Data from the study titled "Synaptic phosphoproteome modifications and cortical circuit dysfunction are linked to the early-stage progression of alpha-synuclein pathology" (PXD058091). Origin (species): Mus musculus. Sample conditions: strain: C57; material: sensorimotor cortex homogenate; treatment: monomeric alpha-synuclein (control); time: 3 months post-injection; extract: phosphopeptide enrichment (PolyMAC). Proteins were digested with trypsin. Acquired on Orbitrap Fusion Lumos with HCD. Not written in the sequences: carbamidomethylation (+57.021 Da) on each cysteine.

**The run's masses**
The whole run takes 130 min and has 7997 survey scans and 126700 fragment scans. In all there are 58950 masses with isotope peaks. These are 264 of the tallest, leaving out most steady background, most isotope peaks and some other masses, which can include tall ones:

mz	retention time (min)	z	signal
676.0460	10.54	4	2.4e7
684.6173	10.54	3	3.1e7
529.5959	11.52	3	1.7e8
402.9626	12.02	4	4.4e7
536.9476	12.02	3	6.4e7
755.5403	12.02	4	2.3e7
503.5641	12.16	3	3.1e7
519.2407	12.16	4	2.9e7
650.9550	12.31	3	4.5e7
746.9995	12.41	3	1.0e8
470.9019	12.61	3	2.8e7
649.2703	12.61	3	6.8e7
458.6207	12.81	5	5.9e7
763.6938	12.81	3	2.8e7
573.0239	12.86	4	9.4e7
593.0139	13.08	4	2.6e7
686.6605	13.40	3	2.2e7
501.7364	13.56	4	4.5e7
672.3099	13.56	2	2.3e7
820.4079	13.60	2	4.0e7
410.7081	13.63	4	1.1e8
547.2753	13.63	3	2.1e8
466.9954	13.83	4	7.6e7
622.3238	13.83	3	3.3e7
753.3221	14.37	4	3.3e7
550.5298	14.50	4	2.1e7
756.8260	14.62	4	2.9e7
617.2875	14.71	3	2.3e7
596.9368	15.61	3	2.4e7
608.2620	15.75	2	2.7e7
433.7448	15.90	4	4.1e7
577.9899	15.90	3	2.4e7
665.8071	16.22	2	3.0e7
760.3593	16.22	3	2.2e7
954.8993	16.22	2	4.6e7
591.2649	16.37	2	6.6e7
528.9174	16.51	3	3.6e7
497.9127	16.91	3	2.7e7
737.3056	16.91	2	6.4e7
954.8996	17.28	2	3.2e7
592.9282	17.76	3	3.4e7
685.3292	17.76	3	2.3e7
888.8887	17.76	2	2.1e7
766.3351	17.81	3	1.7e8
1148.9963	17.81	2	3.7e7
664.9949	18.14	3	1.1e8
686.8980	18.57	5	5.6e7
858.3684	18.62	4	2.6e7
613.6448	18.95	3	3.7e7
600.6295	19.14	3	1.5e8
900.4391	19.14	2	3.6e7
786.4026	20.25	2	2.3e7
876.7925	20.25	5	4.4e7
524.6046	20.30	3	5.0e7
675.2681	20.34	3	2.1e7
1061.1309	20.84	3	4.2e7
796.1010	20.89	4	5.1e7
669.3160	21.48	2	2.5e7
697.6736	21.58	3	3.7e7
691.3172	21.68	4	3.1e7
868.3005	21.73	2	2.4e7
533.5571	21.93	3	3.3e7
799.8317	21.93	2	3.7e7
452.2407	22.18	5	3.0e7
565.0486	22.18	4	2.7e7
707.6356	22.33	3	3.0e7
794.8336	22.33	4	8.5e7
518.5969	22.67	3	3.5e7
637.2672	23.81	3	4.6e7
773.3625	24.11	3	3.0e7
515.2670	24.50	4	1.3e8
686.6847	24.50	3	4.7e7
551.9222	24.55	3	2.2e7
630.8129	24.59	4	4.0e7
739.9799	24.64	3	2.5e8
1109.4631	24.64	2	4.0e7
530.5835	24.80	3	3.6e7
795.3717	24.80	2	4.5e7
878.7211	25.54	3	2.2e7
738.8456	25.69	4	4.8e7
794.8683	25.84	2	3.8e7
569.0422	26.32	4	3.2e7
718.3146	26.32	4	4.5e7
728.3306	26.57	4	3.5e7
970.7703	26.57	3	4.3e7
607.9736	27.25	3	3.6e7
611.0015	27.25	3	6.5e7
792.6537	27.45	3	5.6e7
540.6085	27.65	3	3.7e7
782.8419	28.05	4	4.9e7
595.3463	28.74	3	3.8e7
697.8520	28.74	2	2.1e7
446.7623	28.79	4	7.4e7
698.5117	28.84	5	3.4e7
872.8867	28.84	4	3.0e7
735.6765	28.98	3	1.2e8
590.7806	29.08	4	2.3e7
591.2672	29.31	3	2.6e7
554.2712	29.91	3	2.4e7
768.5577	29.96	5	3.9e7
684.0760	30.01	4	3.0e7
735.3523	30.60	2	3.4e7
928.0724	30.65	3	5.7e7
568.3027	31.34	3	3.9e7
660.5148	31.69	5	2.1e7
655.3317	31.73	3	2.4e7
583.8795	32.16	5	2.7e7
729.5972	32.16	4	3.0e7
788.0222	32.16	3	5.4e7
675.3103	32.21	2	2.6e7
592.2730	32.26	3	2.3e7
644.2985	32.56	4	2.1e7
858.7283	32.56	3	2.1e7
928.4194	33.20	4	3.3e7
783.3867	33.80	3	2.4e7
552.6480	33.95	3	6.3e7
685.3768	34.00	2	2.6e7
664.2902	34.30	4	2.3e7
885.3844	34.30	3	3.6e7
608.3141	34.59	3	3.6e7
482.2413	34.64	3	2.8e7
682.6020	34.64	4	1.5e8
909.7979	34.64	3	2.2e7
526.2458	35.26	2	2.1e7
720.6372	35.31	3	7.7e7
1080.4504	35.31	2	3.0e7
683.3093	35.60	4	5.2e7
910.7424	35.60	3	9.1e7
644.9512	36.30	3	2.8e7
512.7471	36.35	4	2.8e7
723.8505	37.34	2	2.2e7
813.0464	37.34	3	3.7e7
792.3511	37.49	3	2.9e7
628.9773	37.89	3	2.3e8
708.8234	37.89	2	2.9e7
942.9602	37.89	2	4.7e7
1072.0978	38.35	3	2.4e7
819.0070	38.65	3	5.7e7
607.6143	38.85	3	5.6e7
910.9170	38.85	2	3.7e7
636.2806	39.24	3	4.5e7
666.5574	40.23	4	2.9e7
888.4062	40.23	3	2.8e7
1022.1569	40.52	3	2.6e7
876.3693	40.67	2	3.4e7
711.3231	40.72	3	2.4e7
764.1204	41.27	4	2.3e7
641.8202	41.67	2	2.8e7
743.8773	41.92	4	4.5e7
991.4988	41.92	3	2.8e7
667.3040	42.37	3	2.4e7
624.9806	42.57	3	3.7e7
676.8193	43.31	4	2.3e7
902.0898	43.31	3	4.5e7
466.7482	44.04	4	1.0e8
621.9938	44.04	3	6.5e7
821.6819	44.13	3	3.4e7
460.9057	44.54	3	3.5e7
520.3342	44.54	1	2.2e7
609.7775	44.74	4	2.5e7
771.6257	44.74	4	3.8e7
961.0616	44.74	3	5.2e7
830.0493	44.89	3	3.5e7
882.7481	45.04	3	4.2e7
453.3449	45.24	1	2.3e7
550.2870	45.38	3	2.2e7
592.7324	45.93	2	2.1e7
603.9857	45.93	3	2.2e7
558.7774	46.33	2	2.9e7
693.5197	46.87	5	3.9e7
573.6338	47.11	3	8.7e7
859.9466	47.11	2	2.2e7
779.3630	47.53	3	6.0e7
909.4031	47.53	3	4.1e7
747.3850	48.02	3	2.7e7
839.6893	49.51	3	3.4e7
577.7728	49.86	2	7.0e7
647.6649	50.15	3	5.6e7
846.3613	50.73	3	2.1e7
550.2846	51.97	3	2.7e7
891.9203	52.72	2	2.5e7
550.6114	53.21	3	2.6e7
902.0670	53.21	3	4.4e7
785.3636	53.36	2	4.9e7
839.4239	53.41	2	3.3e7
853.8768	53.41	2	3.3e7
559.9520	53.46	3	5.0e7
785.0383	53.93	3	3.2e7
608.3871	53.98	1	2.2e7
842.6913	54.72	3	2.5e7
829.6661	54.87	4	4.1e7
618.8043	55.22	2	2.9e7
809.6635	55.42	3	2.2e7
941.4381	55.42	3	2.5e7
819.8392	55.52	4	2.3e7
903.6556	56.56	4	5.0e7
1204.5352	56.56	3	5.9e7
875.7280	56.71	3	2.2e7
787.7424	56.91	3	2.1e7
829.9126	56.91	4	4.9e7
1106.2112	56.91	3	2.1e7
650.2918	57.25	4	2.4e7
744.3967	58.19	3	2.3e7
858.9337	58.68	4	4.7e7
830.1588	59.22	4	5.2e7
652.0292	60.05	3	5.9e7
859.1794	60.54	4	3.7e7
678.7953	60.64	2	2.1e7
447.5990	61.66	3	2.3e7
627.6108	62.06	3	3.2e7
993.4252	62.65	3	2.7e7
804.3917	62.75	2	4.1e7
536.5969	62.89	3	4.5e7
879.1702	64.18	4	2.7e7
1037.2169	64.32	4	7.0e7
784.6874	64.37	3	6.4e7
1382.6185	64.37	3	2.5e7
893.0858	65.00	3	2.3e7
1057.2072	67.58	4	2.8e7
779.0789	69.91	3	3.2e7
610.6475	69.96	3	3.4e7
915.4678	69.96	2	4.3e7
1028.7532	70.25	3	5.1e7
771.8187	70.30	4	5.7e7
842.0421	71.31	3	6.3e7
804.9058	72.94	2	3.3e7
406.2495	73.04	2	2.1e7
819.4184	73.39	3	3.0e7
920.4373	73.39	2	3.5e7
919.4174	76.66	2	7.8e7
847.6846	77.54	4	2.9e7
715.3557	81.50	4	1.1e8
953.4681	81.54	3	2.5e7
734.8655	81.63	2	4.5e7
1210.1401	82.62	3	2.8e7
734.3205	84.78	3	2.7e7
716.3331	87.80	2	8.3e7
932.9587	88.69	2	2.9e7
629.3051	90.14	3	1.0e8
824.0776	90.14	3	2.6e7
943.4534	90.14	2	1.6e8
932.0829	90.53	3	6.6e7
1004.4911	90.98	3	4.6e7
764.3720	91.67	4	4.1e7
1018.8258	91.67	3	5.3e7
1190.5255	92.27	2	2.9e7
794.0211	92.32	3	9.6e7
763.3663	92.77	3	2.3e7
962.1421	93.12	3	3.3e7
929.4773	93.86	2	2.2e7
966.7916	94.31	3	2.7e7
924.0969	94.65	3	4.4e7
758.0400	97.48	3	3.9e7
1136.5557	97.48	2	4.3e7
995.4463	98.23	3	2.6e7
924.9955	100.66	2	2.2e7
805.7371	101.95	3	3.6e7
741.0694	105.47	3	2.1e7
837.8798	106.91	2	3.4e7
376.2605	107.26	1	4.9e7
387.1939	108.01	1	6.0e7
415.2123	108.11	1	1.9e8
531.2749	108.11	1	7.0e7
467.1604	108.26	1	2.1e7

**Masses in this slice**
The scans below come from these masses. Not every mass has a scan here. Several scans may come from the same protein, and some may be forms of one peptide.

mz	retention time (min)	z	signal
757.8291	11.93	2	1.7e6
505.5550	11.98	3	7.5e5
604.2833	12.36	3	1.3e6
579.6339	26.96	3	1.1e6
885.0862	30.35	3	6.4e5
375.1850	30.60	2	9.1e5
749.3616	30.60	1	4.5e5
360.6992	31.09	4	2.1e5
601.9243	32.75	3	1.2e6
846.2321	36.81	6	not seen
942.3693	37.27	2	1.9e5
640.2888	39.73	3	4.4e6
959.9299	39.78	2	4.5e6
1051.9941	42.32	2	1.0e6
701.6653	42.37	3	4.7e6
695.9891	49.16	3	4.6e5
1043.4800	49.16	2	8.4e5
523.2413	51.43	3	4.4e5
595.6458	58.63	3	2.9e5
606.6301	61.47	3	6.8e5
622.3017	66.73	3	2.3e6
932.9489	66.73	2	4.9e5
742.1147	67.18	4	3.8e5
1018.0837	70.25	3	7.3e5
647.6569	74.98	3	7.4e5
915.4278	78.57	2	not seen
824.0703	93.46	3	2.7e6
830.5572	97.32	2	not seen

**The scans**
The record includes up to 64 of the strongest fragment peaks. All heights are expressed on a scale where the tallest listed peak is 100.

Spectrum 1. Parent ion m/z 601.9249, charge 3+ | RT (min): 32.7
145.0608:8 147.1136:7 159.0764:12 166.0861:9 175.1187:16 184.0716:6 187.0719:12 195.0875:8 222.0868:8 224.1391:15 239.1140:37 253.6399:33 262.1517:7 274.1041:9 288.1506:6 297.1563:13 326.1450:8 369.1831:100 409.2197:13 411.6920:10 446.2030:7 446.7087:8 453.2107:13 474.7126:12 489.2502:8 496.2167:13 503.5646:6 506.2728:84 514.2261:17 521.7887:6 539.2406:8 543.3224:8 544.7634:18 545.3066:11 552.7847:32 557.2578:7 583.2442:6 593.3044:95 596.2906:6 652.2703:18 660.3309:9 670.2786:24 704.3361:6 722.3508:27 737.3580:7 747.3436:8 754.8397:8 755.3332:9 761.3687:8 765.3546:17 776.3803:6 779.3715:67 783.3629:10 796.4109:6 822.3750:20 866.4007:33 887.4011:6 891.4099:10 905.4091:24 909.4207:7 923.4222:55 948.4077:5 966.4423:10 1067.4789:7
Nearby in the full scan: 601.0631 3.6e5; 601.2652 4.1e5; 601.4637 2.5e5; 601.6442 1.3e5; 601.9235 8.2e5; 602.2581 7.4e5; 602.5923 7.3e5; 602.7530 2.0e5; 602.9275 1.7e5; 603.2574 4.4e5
Annotated peaks: 145.06 is int. GS; 159.08 is int. GE-CO; 175.12 is y1; 187.07 is int. GE; 239.11 is b2; 253.64 is y4++; 262.15 is y2; 274.10 is int. SGE; 288.15 is y5-H2O++; 297.16 is y5++; 326.15 is b3; 409.22 is y3; 453.21 is y9-H2O++; 489.25 is y4-NH3; 496.22 is b5-H2O; 506.27 is y4; 514.23 is b5; 583.24 is b6-H3PO4; 593.30 is y5; 670.28 is b7-H3PO4; 704.34 is y6-H2O; 722.35 is y6; 779.37 is y7; 783.36 is b8-H3PO4; 866.40 is y8; 905.41 is y9-H2O; 923.42 is y9
Match: THSTSS[+79.9663]SIGSGESPFSR (confidence 55%); or THSTSSS[+79.9663]IGSGESPFSR (confidence 30%); or THSTS[+79.9663]SSIGSGESPFSR (confidence 5%)
From: Protein NDRG3 (Ndrg3, Q9QYF9)

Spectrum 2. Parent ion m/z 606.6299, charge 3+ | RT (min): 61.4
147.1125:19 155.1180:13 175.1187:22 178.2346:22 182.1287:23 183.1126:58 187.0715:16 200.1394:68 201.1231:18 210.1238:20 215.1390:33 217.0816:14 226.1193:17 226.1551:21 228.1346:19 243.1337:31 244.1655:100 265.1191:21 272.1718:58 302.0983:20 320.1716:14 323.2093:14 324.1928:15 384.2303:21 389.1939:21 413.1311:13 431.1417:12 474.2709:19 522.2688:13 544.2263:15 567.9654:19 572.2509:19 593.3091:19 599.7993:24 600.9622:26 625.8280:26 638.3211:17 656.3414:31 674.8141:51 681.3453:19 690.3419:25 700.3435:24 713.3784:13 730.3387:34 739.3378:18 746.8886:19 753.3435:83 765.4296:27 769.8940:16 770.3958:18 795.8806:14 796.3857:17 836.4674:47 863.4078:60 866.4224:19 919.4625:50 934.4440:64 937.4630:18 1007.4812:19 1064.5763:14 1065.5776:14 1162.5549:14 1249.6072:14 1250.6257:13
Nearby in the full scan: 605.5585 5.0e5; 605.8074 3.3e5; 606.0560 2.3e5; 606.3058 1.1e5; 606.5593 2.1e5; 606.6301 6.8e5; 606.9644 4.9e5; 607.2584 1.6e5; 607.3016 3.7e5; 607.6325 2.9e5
Annotated peaks: 147.11 is y1; 187.07 is int. EG; 200.14 is a2; 210.12 is b2-H2O; 215.14 is int. LE-CO; 226.16 is y2-H2O; 228.13 is b2; 243.13 is int. LE; 244.17 is y2; 302.10 is int. GED; 323.21 is b3-H2O; 324.19 is b3-NH3; 431.14 is int. EGED; 474.27 is y4-H3PO4; 572.25 is y4; 625.83 is y11-H3PO4++; 638.32 is b6-H2O; 674.81 is y11++; 690.34 is y12-H3PO4++; 700.34 is y5; 739.34 is y12++; 746.89 is y13-H3PO4++; 753.34 is b7-H2O; 765.43 is y6-H3PO4; 795.88 is y13++; 796.39 is y13++ isotope; 836.47 is y7-H3PO4; 863.41 is y6; 866.42 is b8-H2O; 934.44 is y7; 937.46 is b9-H2O; 1064.58 is y9-H3PO4; 1065.58 is y9-H3PO4 isotope; 1162.55 is y9
Match: QVLEGEDIAYKFT[+79.9663]PK (confidence 99%)
From: Lamin-B2 (Lmnb2, P21619)

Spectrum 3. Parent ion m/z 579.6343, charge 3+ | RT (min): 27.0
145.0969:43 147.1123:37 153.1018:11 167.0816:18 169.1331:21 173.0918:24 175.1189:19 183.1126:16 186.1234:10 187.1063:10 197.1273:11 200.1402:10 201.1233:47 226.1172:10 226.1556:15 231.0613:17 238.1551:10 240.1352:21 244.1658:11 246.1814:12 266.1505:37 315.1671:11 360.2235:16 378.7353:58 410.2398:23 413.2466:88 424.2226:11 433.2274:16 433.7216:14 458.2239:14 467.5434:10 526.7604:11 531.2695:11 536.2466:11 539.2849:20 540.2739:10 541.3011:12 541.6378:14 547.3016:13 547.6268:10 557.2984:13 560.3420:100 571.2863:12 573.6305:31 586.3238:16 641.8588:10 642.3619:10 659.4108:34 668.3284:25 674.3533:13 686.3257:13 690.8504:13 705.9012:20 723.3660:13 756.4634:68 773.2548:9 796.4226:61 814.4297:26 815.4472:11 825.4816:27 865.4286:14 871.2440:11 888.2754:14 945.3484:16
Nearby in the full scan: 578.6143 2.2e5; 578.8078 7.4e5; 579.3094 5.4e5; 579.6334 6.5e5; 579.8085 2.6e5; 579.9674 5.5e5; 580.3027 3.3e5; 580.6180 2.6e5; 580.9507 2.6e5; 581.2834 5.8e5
Annotated peaks: 147.11 is y1; 169.13 is int. PV-CO; 187.11 is int. VS; 197.13 is int. PV; 200.14 is int. KA; 201.12 is a2; 246.18 is y2; 315.17 is int. SIN; 360.22 is y3; 378.74 is y7++; 410.24 is b4-H2O; 413.25 is y8-H3PO4++; 458.22 is int. KAEE; 539.28 is b5-H2O; 540.27 is b5-NH3; 557.30 is b5; 560.34 is y5; 573.63 is precursor-H2O+++; 641.86 is y12-H3PO4++; 642.36 is y12-H3PO4++ isotope; 659.41 is y6; 668.33 is b6-H2O; 686.33 is b6; 690.85 is y12++; 705.90 is y13-H3PO4++; 756.46 is y7; 796.42 is b7-H2O; 814.43 is b7; 825.48 is y8-H3PO4
Match: EVKAEEKS[+79.9663]PVSINVK (confidence 99%)
From: Cyclin-L1 (Ccnl1, Q52KE7)

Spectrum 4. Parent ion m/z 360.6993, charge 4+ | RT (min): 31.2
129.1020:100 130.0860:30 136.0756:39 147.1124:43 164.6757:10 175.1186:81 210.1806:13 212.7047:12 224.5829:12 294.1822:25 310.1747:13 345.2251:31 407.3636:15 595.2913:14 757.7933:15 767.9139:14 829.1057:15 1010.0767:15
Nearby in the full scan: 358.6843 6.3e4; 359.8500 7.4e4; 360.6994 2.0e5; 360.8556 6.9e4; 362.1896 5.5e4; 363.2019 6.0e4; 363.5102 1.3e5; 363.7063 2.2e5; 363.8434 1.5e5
Annotated peaks: -
Match: unassigned

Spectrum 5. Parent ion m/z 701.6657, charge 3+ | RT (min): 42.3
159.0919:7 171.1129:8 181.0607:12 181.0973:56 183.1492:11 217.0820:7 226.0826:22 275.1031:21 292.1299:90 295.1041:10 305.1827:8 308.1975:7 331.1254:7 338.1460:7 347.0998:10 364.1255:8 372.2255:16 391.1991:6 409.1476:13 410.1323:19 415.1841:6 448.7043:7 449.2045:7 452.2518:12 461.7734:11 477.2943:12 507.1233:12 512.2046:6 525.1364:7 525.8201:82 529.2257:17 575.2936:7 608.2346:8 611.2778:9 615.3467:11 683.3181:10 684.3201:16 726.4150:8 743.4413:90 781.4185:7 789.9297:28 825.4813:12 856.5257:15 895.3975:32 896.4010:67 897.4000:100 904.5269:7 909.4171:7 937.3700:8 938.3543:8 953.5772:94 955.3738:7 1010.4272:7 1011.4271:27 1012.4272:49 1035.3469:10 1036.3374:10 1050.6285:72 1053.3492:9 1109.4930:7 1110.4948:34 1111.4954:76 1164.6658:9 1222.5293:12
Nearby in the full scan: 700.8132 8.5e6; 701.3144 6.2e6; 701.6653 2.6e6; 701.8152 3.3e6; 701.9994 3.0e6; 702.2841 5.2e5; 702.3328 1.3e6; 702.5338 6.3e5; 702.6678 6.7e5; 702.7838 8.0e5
Annotated peaks: 226.08 is b2-NH3; 308.20 is int. PPL; 331.13 is int. SEN; 372.23 is y6++; 415.18 is int. PTSE; 477.29 is y8++; 507.12 is b4-H2O; 525.14 is b4; 525.82 is y9++; 529.23 is int. PTSEN; 726.42 is y6-NH3; 743.44 is y6; 781.42 is y14-NH3++; 789.93 is y14++; 856.53 is y7; 953.58 is y8; 955.37 is b9-H3PO4; 1035.35 is b9-H2O; 1036.34 is b9-NH3; 1050.63 is y9; 1053.35 is b9; 1164.67 is y10
Match: QNS[+79.9663]DPTSENPPLPTRIEK (confidence 90%)
From: Traf2 and NCK-interacting protein kinase (Tnik, P83510)
Further peaks fit a co-eluting peptide: YQVDPDACFSAK, 2+, precursor 700.81. Ions: 292.13 is b2; 305.18 is y3; 391.20 is b3; 452.25 is y4; 683.32 is y6; 895.40 is y8; 1010.43 is y9; 1109.49 is y10

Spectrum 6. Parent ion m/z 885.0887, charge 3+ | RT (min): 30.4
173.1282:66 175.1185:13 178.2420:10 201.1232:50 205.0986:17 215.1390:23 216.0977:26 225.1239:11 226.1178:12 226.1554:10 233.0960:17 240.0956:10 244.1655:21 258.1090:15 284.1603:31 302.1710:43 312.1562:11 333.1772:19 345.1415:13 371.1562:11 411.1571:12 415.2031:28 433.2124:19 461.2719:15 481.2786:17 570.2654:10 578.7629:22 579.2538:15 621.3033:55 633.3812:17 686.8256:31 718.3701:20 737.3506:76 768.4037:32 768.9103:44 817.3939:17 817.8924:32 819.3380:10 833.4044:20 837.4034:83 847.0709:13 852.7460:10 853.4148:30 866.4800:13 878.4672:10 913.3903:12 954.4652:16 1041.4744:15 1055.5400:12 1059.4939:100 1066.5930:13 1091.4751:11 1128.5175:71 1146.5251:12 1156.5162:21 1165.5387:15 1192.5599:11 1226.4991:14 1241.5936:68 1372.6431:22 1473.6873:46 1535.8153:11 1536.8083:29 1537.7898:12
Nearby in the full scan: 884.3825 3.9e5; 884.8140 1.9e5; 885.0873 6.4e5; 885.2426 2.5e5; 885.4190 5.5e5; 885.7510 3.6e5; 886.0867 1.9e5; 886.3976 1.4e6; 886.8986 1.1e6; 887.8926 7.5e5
Annotated peaks: -
Match: not identified

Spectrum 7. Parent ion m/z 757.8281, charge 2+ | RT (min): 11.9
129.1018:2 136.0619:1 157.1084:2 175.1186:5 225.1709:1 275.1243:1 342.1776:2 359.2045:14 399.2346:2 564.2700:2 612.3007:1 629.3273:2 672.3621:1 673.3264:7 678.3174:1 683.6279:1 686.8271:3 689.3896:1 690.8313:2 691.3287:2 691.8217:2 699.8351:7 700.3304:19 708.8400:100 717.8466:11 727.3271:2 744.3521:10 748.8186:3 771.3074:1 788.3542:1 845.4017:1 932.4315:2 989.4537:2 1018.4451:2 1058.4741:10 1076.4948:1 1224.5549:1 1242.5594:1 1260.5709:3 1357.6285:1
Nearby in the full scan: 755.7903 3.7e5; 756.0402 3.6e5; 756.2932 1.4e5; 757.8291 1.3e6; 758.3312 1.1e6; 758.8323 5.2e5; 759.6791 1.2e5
Annotated peaks: 157.11 is y1-H2O; 175.12 is y1; 342.18 is y3-NH3; 359.20 is y3; 399.23 is b3; 612.30 is b5-NH3; 629.33 is b5; 673.33 is y7-H3PO4; 708.84 is precursor-H3PO4++; 727.33 is b6-NH3; 744.35 is b6; 748.82 is precursor-H2O++; 771.31 is y7; 788.35 is y8-H3PO4; 845.40 is b7; 932.43 is b8; 989.45 is b9; 1018.45 is y10-H3PO4; 1058.47 is b10-H3PO4; 1242.56 is b12-H3PO4; 1260.57 is y12-H3PO4
Match: RLETEDTSGS[+79.9663]PSR (confidence 99%)
From: Lamin-B2 (Lmnb2, P21619)

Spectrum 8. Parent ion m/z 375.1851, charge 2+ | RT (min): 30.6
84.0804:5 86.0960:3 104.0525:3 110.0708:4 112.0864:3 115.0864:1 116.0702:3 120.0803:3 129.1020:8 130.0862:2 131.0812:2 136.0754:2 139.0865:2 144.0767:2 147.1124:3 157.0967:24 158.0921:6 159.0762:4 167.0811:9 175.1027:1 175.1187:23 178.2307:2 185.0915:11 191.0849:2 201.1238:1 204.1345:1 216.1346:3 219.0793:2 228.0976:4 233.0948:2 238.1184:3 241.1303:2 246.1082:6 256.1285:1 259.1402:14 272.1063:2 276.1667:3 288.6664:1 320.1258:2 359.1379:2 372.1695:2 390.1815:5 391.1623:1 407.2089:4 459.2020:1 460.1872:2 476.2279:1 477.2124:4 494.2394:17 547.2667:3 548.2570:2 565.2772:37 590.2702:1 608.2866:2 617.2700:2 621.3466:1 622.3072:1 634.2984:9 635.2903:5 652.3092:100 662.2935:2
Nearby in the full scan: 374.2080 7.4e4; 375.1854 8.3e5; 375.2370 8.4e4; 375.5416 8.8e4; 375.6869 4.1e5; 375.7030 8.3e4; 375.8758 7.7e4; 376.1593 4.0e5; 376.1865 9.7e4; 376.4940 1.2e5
Annotated peaks: 104.05 is Imm-M; 112.09 is Imm-R-NH3; 131.08 is int. SA-CO; 157.10 is a2; 158.09 is y1-NH3; 159.08 is int. SA; 167.08 is b2-H2O; 175.12 is y1; 185.09 is b2; 191.08 is int. SM-CO; 219.08 is int. SM; 228.10 is int. SAS-H2O; 233.09 is int. MT; 238.12 is b3-H2O; 246.11 is int. SAS; 256.13 is b3; 259.14 is y2-NH3; 276.17 is y2; 320.13 is int. SMT; 390.18 is y3-NH3; 391.16 is int. ASMT; 407.21 is y3; 476.23 is y4-H2O; 477.21 is y4-NH3; 494.24 is y4; 547.27 is y5-H2O; 565.28 is y5; 634.30 is y6-H2O; 652.31 is y6
Match: PSASMTR (confidence 99%)
From: Protein NDRG3 (Ndrg3, Q9QYF9) (or a close relative)

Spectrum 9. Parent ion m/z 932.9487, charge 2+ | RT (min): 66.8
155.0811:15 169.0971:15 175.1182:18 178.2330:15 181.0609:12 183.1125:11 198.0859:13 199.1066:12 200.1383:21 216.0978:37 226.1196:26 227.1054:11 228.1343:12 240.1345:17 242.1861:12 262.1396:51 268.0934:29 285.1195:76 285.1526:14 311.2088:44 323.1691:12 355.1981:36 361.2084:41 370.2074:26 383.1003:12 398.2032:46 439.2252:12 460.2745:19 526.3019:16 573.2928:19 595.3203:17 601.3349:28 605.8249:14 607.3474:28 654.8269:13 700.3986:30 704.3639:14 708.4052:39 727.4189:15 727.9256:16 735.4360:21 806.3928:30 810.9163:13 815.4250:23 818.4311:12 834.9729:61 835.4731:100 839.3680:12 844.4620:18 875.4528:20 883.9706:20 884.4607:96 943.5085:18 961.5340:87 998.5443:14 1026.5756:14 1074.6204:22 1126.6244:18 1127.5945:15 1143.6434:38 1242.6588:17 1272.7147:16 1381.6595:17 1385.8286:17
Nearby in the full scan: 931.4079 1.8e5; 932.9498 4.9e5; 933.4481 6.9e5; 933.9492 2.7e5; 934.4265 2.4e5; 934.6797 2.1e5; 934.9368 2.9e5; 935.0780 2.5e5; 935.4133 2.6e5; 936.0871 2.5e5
Annotated peaks: 198.09 is b2-H2O; 216.10 is b2; 262.14 is y2; 285.12 is b3-H3PO4; 355.20 is int. PEK; 361.21 is y3; 383.10 is b3; 398.20 is b4-H3PO4; 460.27 is y4; 526.30 is b5-H3PO4; 601.33 is int. PEKFV; 607.35 is y5; 700.40 is int. PEKFVV; 735.44 is y6; 961.53 is y8; 1074.62 is y9; 1143.64 is y10-H3PO4
Match: SQS[+79.9663]LKS[+79.9663]IPEKFVVDK (confidence 90%); or S[+79.9663]QSLKS[+79.9663]IPEKFVVDK (confidence 10%)
From: Volume-regulated anion channel subunit LRRC8C (Lrrc8c, Q8R502)

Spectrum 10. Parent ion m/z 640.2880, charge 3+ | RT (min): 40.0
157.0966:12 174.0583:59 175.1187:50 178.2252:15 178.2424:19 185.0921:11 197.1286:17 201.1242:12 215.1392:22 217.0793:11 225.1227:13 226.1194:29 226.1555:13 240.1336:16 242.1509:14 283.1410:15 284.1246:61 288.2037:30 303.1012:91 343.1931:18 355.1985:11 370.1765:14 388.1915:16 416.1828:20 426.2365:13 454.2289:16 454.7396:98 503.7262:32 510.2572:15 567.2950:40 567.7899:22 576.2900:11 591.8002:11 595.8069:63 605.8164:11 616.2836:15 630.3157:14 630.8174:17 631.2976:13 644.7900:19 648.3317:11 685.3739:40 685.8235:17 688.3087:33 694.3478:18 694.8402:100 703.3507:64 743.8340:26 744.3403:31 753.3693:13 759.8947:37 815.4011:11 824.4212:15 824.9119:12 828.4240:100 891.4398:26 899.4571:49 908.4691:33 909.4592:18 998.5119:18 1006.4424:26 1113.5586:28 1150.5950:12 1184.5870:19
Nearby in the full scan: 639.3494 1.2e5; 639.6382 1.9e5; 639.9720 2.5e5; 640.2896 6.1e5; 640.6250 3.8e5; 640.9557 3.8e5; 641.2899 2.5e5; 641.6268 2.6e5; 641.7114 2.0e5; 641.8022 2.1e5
Annotated peaks: 174.06 is b1; 175.12 is y1; 226.12 is int. PQ; 242.15 is int. IQ; 283.14 is int. GPQ; 303.10 is b2; 343.19 is y6++; 388.19 is a3; 416.18 is b3; 454.74 is y9-H3PO4++; 503.73 is y9++; 567.30 is y11-H3PO4++; 595.81 is y12-H3PO4++; 616.28 is y11++; 644.79 is y12++; 685.37 is y6; 703.35 is y14-H3PO4++; 743.83 is y14-NH3++; 744.34 is y14-NH3++ isotope; 759.89 is y15-H3PO4++; 824.42 is y16-H3PO4++; 908.47 is y9-H3PO4; 1006.44 is y9
Match: [+42.0106]-MEIQSGPQPGS[+79.9663]PGRAER (confidence 99%)
From: Tubulin--tyrosine ligase-like protein 12 (Ttll12, Q3UDE2)

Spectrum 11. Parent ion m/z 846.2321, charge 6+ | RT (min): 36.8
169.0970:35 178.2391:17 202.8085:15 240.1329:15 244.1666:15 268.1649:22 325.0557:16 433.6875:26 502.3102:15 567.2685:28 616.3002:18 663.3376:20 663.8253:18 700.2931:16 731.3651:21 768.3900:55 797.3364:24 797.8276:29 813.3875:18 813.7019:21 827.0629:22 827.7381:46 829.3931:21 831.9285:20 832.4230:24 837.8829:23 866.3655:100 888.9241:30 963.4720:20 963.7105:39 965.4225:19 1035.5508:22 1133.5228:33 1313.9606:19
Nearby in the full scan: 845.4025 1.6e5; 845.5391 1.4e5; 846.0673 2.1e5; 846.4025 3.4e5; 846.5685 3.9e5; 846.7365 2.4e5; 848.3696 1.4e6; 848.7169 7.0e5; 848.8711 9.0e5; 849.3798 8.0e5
Annotated peaks: -
Match: unassigned

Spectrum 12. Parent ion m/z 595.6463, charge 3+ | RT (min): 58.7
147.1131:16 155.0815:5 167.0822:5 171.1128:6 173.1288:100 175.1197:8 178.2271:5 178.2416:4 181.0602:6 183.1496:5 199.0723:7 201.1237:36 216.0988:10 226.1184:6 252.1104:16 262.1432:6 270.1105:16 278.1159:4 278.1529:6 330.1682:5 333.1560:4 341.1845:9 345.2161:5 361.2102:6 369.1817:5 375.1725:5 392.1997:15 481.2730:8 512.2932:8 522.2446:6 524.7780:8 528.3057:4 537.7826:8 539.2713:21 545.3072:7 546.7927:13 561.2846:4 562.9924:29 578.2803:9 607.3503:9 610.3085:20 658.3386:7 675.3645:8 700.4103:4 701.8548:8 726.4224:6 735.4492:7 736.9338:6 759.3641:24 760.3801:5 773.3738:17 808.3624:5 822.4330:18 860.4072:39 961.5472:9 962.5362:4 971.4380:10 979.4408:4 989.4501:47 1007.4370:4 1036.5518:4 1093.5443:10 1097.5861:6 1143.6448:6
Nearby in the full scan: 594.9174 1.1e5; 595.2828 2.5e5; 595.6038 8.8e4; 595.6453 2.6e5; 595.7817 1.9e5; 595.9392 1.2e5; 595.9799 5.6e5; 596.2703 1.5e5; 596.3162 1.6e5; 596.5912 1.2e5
Compared with scan 9, this peptide measures about 79.97 Da lighter. Recurring here: that scan's b2, y2, y3, y5, y6 and y8.
Annotated peaks: 147.11 is y1; 199.07 is b2-NH3; 216.10 is b2; 262.14 is y2; 361.21 is y3; 481.27 is y8++; 562.99 is precursor-H3PO4+++; 607.35 is y5; 726.42 is b7-H3PO4; 735.45 is y6; 961.55 is y8; 1143.64 is y10-H3PO4
Match: SQSLKS[+79.9663]IPEKFVVDK (confidence 70%); or SQS[+79.9663]LKSIPEKFVVDK (confidence 25%)
From: Volume-regulated anion channel subunit LRRC8C (Lrrc8c, Q8R502)

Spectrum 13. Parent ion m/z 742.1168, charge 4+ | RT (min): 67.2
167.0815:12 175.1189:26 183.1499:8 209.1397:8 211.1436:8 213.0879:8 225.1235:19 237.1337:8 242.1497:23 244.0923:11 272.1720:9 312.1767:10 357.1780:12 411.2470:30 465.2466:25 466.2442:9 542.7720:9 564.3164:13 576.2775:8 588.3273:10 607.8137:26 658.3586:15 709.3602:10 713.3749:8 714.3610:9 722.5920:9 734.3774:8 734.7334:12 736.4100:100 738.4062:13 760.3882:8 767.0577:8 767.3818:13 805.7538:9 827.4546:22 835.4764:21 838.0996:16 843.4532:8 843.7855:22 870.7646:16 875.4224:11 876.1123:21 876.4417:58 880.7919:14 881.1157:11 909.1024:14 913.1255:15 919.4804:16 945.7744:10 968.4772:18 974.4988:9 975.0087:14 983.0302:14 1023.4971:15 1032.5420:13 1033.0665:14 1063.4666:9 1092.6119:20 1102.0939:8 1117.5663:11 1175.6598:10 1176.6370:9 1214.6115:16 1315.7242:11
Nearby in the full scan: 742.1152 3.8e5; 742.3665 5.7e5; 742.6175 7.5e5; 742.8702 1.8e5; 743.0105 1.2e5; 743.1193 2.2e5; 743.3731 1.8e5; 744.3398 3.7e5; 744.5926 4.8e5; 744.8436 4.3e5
Annotated peaks: 175.12 is y1; 225.12 is b2-NH3; 242.15 is b2; 312.18 is y2; 357.18 is b3; 411.25 is y3; 465.25 is int. DVIH; 588.33 is y10++; 658.36 is y12-H3PO4++; 736.41 is y6; 827.45 is y15-H3PO4++; 835.48 is y7; 876.44 is y15++; 1175.66 is y10; 1315.72 is y12-H3PO4
Match: LQDVIHVQGGS[+79.9663]PLQAS[+79.9663]PDKVPLDVHR (confidence 90%)
From: cGMP-dependent protein kinase 2 (Prkg2, Q61410)

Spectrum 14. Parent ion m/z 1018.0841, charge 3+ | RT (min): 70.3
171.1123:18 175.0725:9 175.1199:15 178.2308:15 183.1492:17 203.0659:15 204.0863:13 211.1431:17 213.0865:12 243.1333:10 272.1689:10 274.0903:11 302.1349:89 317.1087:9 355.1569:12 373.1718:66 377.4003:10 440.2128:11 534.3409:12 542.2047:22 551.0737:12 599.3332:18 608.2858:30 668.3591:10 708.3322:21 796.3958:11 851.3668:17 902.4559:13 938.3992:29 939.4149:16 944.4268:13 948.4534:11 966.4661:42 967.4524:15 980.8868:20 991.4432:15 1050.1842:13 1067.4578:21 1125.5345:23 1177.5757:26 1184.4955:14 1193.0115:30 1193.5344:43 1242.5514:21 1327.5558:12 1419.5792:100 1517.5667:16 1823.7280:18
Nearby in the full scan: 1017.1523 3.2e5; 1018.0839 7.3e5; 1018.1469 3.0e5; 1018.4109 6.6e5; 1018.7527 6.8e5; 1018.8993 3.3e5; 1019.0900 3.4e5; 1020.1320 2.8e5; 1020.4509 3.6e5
Annotated peaks: 171.11 is int. VA; 175.07 is a2; 175.12 is y1; 183.15 is int. PL-CO; 203.07 is b2; 211.14 is int. PL; 213.09 is int. DP; 302.13 is b3; 355.16 is b4-H2O; 373.17 is b4; 608.29 is y5; 796.40 is b16-H3PO4++; 851.37 is y8; 938.40 is y9; 1067.46 is y10; 1419.58 is y14-H3PO4; 1517.57 is y14
Match: SDVAVPLT[+79.9663]LHGYSDPGS[+79.9663]EESGADCSVSR (confidence 55%); or SDVAVPLTLHGYS[+79.9663]DPGS[+79.9663]EESGADCSVSR (confidence 30%)
From: MAP6 domain-containing protein 1 (Map6d1, Q14BB9)

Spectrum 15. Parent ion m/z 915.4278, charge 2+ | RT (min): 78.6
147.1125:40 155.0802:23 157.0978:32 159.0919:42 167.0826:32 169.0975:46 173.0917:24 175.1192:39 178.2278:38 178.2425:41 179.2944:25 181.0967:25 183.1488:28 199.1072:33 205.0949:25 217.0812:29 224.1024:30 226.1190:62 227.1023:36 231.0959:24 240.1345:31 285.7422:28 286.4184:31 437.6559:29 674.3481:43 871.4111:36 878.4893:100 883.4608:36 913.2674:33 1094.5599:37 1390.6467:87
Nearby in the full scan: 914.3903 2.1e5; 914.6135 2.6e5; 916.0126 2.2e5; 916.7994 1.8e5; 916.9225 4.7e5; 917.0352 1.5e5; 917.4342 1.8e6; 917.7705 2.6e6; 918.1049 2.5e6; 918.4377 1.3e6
Annotated peaks: -
Match: no peptide assigned

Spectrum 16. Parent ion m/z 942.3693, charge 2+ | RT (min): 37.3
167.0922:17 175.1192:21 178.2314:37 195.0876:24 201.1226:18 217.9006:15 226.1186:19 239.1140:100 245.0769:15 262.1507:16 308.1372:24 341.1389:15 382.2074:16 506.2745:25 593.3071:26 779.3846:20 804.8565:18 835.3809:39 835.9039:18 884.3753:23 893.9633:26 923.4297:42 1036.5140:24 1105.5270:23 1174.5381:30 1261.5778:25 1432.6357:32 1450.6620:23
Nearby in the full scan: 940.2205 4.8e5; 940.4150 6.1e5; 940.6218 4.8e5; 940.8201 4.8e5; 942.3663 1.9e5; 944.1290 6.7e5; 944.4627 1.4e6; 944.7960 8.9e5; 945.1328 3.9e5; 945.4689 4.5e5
Annotated peaks: 175.12 is y1; 239.11 is b2; 262.15 is y2; 308.14 is b3-H3PO4; 506.27 is y4; 593.31 is y5; 923.43 is y9; 1036.51 is y10; 1105.53 is y11-H3PO4
Match: THS[+79.9663]TSSS[+79.9663]IGSGESPFSR (confidence 40%); or THS[+79.9663]TS[+79.9663]SSIGSGESPFSR (confidence 15%); or THS[+79.9663]TSS[+79.9663]SIGSGESPFSR (confidence 10%); or THSTSS[+79.9663]S[+79.9663]IGSGESPFSR (confidence 10%)
From: Protein NDRG3 (Ndrg3, Q9QYF9), if the peptide is right

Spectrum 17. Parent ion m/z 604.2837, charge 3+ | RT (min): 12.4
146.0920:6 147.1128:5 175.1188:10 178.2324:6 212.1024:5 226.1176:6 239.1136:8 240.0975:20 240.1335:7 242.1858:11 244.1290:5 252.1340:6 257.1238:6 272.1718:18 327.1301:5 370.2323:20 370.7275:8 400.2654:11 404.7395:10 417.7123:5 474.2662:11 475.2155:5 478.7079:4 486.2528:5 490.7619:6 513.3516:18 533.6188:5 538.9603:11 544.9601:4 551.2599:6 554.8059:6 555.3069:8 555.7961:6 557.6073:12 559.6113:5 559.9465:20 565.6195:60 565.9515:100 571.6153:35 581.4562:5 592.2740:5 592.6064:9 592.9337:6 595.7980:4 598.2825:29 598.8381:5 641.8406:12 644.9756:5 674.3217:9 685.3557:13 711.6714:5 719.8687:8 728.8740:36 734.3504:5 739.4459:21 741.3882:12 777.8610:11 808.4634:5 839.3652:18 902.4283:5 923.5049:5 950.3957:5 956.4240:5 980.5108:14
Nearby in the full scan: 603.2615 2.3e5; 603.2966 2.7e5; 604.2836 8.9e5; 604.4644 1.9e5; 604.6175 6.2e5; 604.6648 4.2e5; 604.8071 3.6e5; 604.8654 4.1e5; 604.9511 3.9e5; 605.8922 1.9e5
Annotated peaks: 175.12 is y1; 239.11 is b2-H2O; 240.10 is b2-NH3; 242.19 is int. LK; 257.12 is b2; 272.17 is y2; 327.13 is b3-NH3; 370.23 is y6++; 400.27 is y3; 404.74 is y7-H3PO4++; 490.76 is y9-H3PO4++; 513.35 is y4; 554.81 is y10-H3PO4++; 571.62 is precursor-H3PO4+++; 598.28 is precursor-H2O+++; 641.84 is y12-H3PO4++; 685.36 is y13-H3PO4++; 728.87 is y14-H3PO4++; 734.35 is y13++; 739.45 is y6; 777.86 is y14++; 808.46 is y7-H3PO4; 923.50 is y8-H3PO4; 980.51 is y9-H3PO4
Match: QQSSSSKGDS[+79.9663]PELKPR (confidence 99%)
From: Disabled homolog 2-interacting protein (Dab2ip, Q3UHC7)

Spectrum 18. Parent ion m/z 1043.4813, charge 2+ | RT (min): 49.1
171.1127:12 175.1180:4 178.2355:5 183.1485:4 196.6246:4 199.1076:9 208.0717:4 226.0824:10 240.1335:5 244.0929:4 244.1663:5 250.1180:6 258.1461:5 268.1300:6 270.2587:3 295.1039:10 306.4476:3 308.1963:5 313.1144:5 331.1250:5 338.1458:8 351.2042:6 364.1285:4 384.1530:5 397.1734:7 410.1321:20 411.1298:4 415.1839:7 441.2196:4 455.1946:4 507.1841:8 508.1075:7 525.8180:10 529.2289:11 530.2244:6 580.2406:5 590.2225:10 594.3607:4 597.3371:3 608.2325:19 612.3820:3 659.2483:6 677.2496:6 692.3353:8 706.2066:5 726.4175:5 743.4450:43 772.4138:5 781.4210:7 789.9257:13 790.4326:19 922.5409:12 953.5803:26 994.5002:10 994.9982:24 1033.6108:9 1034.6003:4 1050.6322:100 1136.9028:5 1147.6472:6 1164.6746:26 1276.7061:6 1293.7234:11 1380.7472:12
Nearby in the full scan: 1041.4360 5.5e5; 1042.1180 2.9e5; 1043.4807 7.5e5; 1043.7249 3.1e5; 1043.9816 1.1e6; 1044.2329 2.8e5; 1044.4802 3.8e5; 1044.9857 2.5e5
Compared with scan 5, this peptide measures about 17.03 Da lighter. Recurring here: that scan's y6, y8, y9, y9++, y10 and y14++. Moved by the same mass: scan 5's b4 to 508.11.
Annotated peaks: 171.11 is int. PT-CO; 199.11 is int. PT; 208.07 is b2-H2O; 226.08 is b2; 244.09 is int. EN; 258.15 is y2-H2O; 295.10 is b3-H3PO4; 308.20 is int. PPL; 313.11 is int. SEN-H2O; 331.13 is int. SEN; 410.13 is b4-H3PO4; 415.18 is int. PTSE; 507.18 is b5-H3PO4; 508.11 is b4; 525.82 is y9++; 529.23 is int. PTSEN; 597.34 is int. PTRIE; 608.23 is b6-H3PO4; 706.21 is b6; 726.42 is y6-NH3; 743.45 is y6; 781.42 is y14-NH3++; 789.93 is y14++; 790.43 is y14++ isotope; 953.58 is y8; 994.50 is precursor-H3PO4++; 1033.61 is y9-NH3; 1050.63 is y9; 1147.65 is y10-NH3; 1164.67 is y10; 1276.71 is y11-NH3; 1293.72 is y11; 1380.75 is y12
Match: [-17.0265]-QNS[+79.9663]DPTSENPPLPTRIEK (confidence 99%)
From: Traf2 and NCK-interacting protein kinase (Tnik, P83510)

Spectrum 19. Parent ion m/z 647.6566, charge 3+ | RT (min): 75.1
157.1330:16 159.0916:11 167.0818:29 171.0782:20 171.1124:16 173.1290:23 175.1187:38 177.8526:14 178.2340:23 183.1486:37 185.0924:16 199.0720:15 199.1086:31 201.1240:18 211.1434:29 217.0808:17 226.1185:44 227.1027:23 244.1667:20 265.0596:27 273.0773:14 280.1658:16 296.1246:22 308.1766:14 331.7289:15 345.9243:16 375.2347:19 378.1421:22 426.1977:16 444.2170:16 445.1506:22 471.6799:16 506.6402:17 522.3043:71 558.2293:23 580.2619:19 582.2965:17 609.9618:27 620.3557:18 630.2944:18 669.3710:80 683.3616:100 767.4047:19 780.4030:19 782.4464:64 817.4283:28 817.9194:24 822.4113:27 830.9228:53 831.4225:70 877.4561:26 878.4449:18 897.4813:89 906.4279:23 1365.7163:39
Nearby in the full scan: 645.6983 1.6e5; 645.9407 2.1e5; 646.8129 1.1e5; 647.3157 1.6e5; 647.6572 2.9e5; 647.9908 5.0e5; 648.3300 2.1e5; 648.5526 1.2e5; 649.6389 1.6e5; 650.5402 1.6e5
Annotated peaks: 171.11 is int. PT-CO; 173.13 is int. VT-CO; 175.12 is y1; 183.15 is a2; 199.11 is int. PT; 201.12 is int. VT; 211.14 is b2; 227.10 is int. PE; 265.06 is int. PS[+79.9663]; 280.17 is b3-H3PO4; 375.23 is y3; 378.14 is b3; 522.30 is y4; 558.23 is b5-H2O; 609.96 is y15+++; 669.37 is y5; 683.36 is y11++; 897.48 is y7; 1365.72 is y11
Match: LPS[+79.9663]PTPENKDLFFVTR (confidence 98%)
From: Disabled homolog 2-interacting protein (Dab2ip, Q3UHC7)

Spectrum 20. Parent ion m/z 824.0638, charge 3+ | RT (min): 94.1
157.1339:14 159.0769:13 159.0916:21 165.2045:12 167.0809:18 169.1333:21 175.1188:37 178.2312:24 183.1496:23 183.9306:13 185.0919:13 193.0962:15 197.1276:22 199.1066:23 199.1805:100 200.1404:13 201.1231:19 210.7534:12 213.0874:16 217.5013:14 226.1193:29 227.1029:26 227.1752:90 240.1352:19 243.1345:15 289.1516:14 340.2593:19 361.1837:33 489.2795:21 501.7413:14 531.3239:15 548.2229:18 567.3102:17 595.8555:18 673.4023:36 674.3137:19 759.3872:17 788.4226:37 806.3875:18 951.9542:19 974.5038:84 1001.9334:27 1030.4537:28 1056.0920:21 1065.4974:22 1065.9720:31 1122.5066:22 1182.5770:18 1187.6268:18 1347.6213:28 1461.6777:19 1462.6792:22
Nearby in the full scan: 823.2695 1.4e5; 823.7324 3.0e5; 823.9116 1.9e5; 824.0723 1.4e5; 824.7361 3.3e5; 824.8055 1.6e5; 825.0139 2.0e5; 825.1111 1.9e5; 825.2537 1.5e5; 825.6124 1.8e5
Annotated peaks: 159.09 is Imm-W; 175.12 is y1; 199.18 is a2; 200.14 is int. KA; 227.18 is b2; 340.26 is b3; 361.18 is y3; 489.28 is y4; 673.40 is y6; 788.42 is y7; 974.50 is y8; 1001.93 is y16++; 1030.45 is y17++; 1065.97 is y18++; 1122.51 is y19++; 1187.63 is y10; 1462.68 is y12
Match: LLLAGYDDFN[+0.9840]CNVWDALKADR (confidence 80%); or LLLAGYDDFNCN[+0.9840]VWDALKADR (confidence 10%)
From: Guanine nucleotide-binding protein G(I)/G(S)/G(T) subunit beta-1 (Gnb1, P62874)

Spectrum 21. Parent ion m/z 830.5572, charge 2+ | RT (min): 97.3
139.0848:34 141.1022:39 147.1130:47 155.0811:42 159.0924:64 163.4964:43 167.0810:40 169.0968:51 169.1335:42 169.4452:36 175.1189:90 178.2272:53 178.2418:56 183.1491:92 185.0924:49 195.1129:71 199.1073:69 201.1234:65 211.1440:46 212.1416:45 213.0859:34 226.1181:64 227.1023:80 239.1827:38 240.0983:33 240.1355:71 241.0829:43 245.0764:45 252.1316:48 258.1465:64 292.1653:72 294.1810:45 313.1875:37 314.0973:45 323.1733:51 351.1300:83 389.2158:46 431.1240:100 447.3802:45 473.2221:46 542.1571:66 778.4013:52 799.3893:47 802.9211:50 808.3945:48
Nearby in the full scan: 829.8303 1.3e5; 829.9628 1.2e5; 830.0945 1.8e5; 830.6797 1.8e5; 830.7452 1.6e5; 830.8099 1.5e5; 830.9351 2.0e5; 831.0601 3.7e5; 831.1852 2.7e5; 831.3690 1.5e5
Annotated peaks: -
Match: no peptide assigned

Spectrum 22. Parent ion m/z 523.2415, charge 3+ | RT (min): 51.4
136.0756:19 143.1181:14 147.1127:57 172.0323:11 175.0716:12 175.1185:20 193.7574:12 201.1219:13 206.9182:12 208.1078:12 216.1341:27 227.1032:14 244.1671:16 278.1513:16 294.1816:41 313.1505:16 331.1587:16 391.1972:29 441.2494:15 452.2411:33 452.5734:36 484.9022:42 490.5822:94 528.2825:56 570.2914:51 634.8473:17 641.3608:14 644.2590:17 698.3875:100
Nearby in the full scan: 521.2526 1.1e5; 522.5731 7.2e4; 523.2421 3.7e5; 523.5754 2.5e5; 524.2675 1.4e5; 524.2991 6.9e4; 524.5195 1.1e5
Annotated peaks: 147.11 is y1; 175.07 is a2; 201.12 is int. LS; 216.13 is int. SK; 294.18 is y2; 313.15 is b3-H2O; 331.16 is b3; 441.25 is y3; 490.58 is precursor-H3PO4+++; 528.28 is y4; 570.29 is y10-H3PO4++; 641.36 is y5; 644.26 is b6-H3PO4; 698.39 is y6
Match: DSKS[+79.9663]EDKGLSFFK (confidence 90%); or DS[+79.9663]KSEDKGLSFFK (confidence 10%)
From: ubiquitinyl hydrolase 1 (Usp31, E9Q6Y8)

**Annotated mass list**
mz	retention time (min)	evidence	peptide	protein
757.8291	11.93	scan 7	RLETEDTSGS[+79.9663]PSR	Lmnb2
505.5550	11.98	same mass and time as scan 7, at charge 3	RLETEDTSGS[+79.9663]PSR	Lmnb2
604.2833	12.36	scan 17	QQSSSSKGDS[+79.9663]PELKPR	Dab2ip
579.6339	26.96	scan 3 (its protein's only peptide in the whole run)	EVKAEEKS[+79.9663]PVSINVK	Ccnl1 (rests on one peptide)
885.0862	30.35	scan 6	unassigned	-
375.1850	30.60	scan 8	PSASMTR	Ndrg3 (or a close relative)
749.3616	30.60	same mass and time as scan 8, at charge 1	PSASMTR	Ndrg3 (or a close relative)
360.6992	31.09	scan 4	unassigned	-
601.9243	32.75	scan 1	THSTSS[+79.9663]SIGSGESPFSR (site uncertain)	Ndrg3
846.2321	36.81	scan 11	unassigned	-
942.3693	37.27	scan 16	THS[+79.9663]TSSS[+79.9663]IGSGESPFSR (only a guess)	Ndrg3, if the peptide is right
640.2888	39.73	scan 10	[+42.0106]-MEIQSGPQPGS[+79.9663]PGRAER	Ttll12
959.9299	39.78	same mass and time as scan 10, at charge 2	[+42.0106]-MEIQSGPQPGS[+79.9663]PGRAER	Ttll12
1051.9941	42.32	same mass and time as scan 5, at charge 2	QNS[+79.9663]DPTSENPPLPTRIEK	Tnik
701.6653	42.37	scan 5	QNS[+79.9663]DPTSENPPLPTRIEK	Tnik
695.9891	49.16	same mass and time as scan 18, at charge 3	[-17.0265]-QNS[+79.9663]DPTSENPPLPTRIEK	Tnik
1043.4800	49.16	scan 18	[-17.0265]-QNS[+79.9663]DPTSENPPLPTRIEK	Tnik
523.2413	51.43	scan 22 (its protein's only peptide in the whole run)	DSKS[+79.9663]EDKGLSFFK (site uncertain)	Usp31 (rests on one peptide)
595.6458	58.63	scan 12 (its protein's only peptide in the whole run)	SQSLKS[+79.9663]IPEKFVVDK (site uncertain)	Lrrc8c (rests on one peptide)
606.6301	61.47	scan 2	QVLEGEDIAYKFT[+79.9663]PK	Lmnb2
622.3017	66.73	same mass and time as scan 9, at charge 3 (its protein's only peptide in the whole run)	SQS[+79.9663]LKS[+79.9663]IPEKFVVDK (site uncertain)	Lrrc8c (rests on one peptide)
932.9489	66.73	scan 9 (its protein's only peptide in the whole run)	SQS[+79.9663]LKS[+79.9663]IPEKFVVDK (site uncertain)	Lrrc8c (rests on one peptide)
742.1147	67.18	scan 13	LQDVIHVQGGS[+79.9663]PLQAS[+79.9663]PDKVPLDVHR	Prkg2
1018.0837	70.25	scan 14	SDVAVPLT[+79.9663]LHGYSDPGS[+79.9663]EESGADCSVSR (site uncertain)	Map6d1
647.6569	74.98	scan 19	LPS[+79.9663]PTPENKDLFFVTR	Dab2ip
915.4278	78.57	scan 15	unassigned	-
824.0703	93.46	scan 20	LLLAGYDDFN[+0.9840]CNVWDALKADR (site uncertain)	Gnb1
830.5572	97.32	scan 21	unassigned	-

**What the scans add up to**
- Scans 1 and 8: 2 peptides of Protein NDRG3 (Ndrg3, Q9QYF9). These scans cover residues 317-323 and 329-345 of its 375 residues. 1 of the peptides could also come from a close relative. Scan 16 may belong here too.
- Scans 2 and 7: 2 peptides of Lamin-B2 (Lmnb2, P21619). These scans cover residues 418-430 and 482-496 of its 596 residues.
- Scans 17 and 19: 2 peptides of Disabled homolog 2-interacting protein (Dab2ip, Q3UHC7). These scans cover residues 700-715 and 969-984 of its 1189 residues.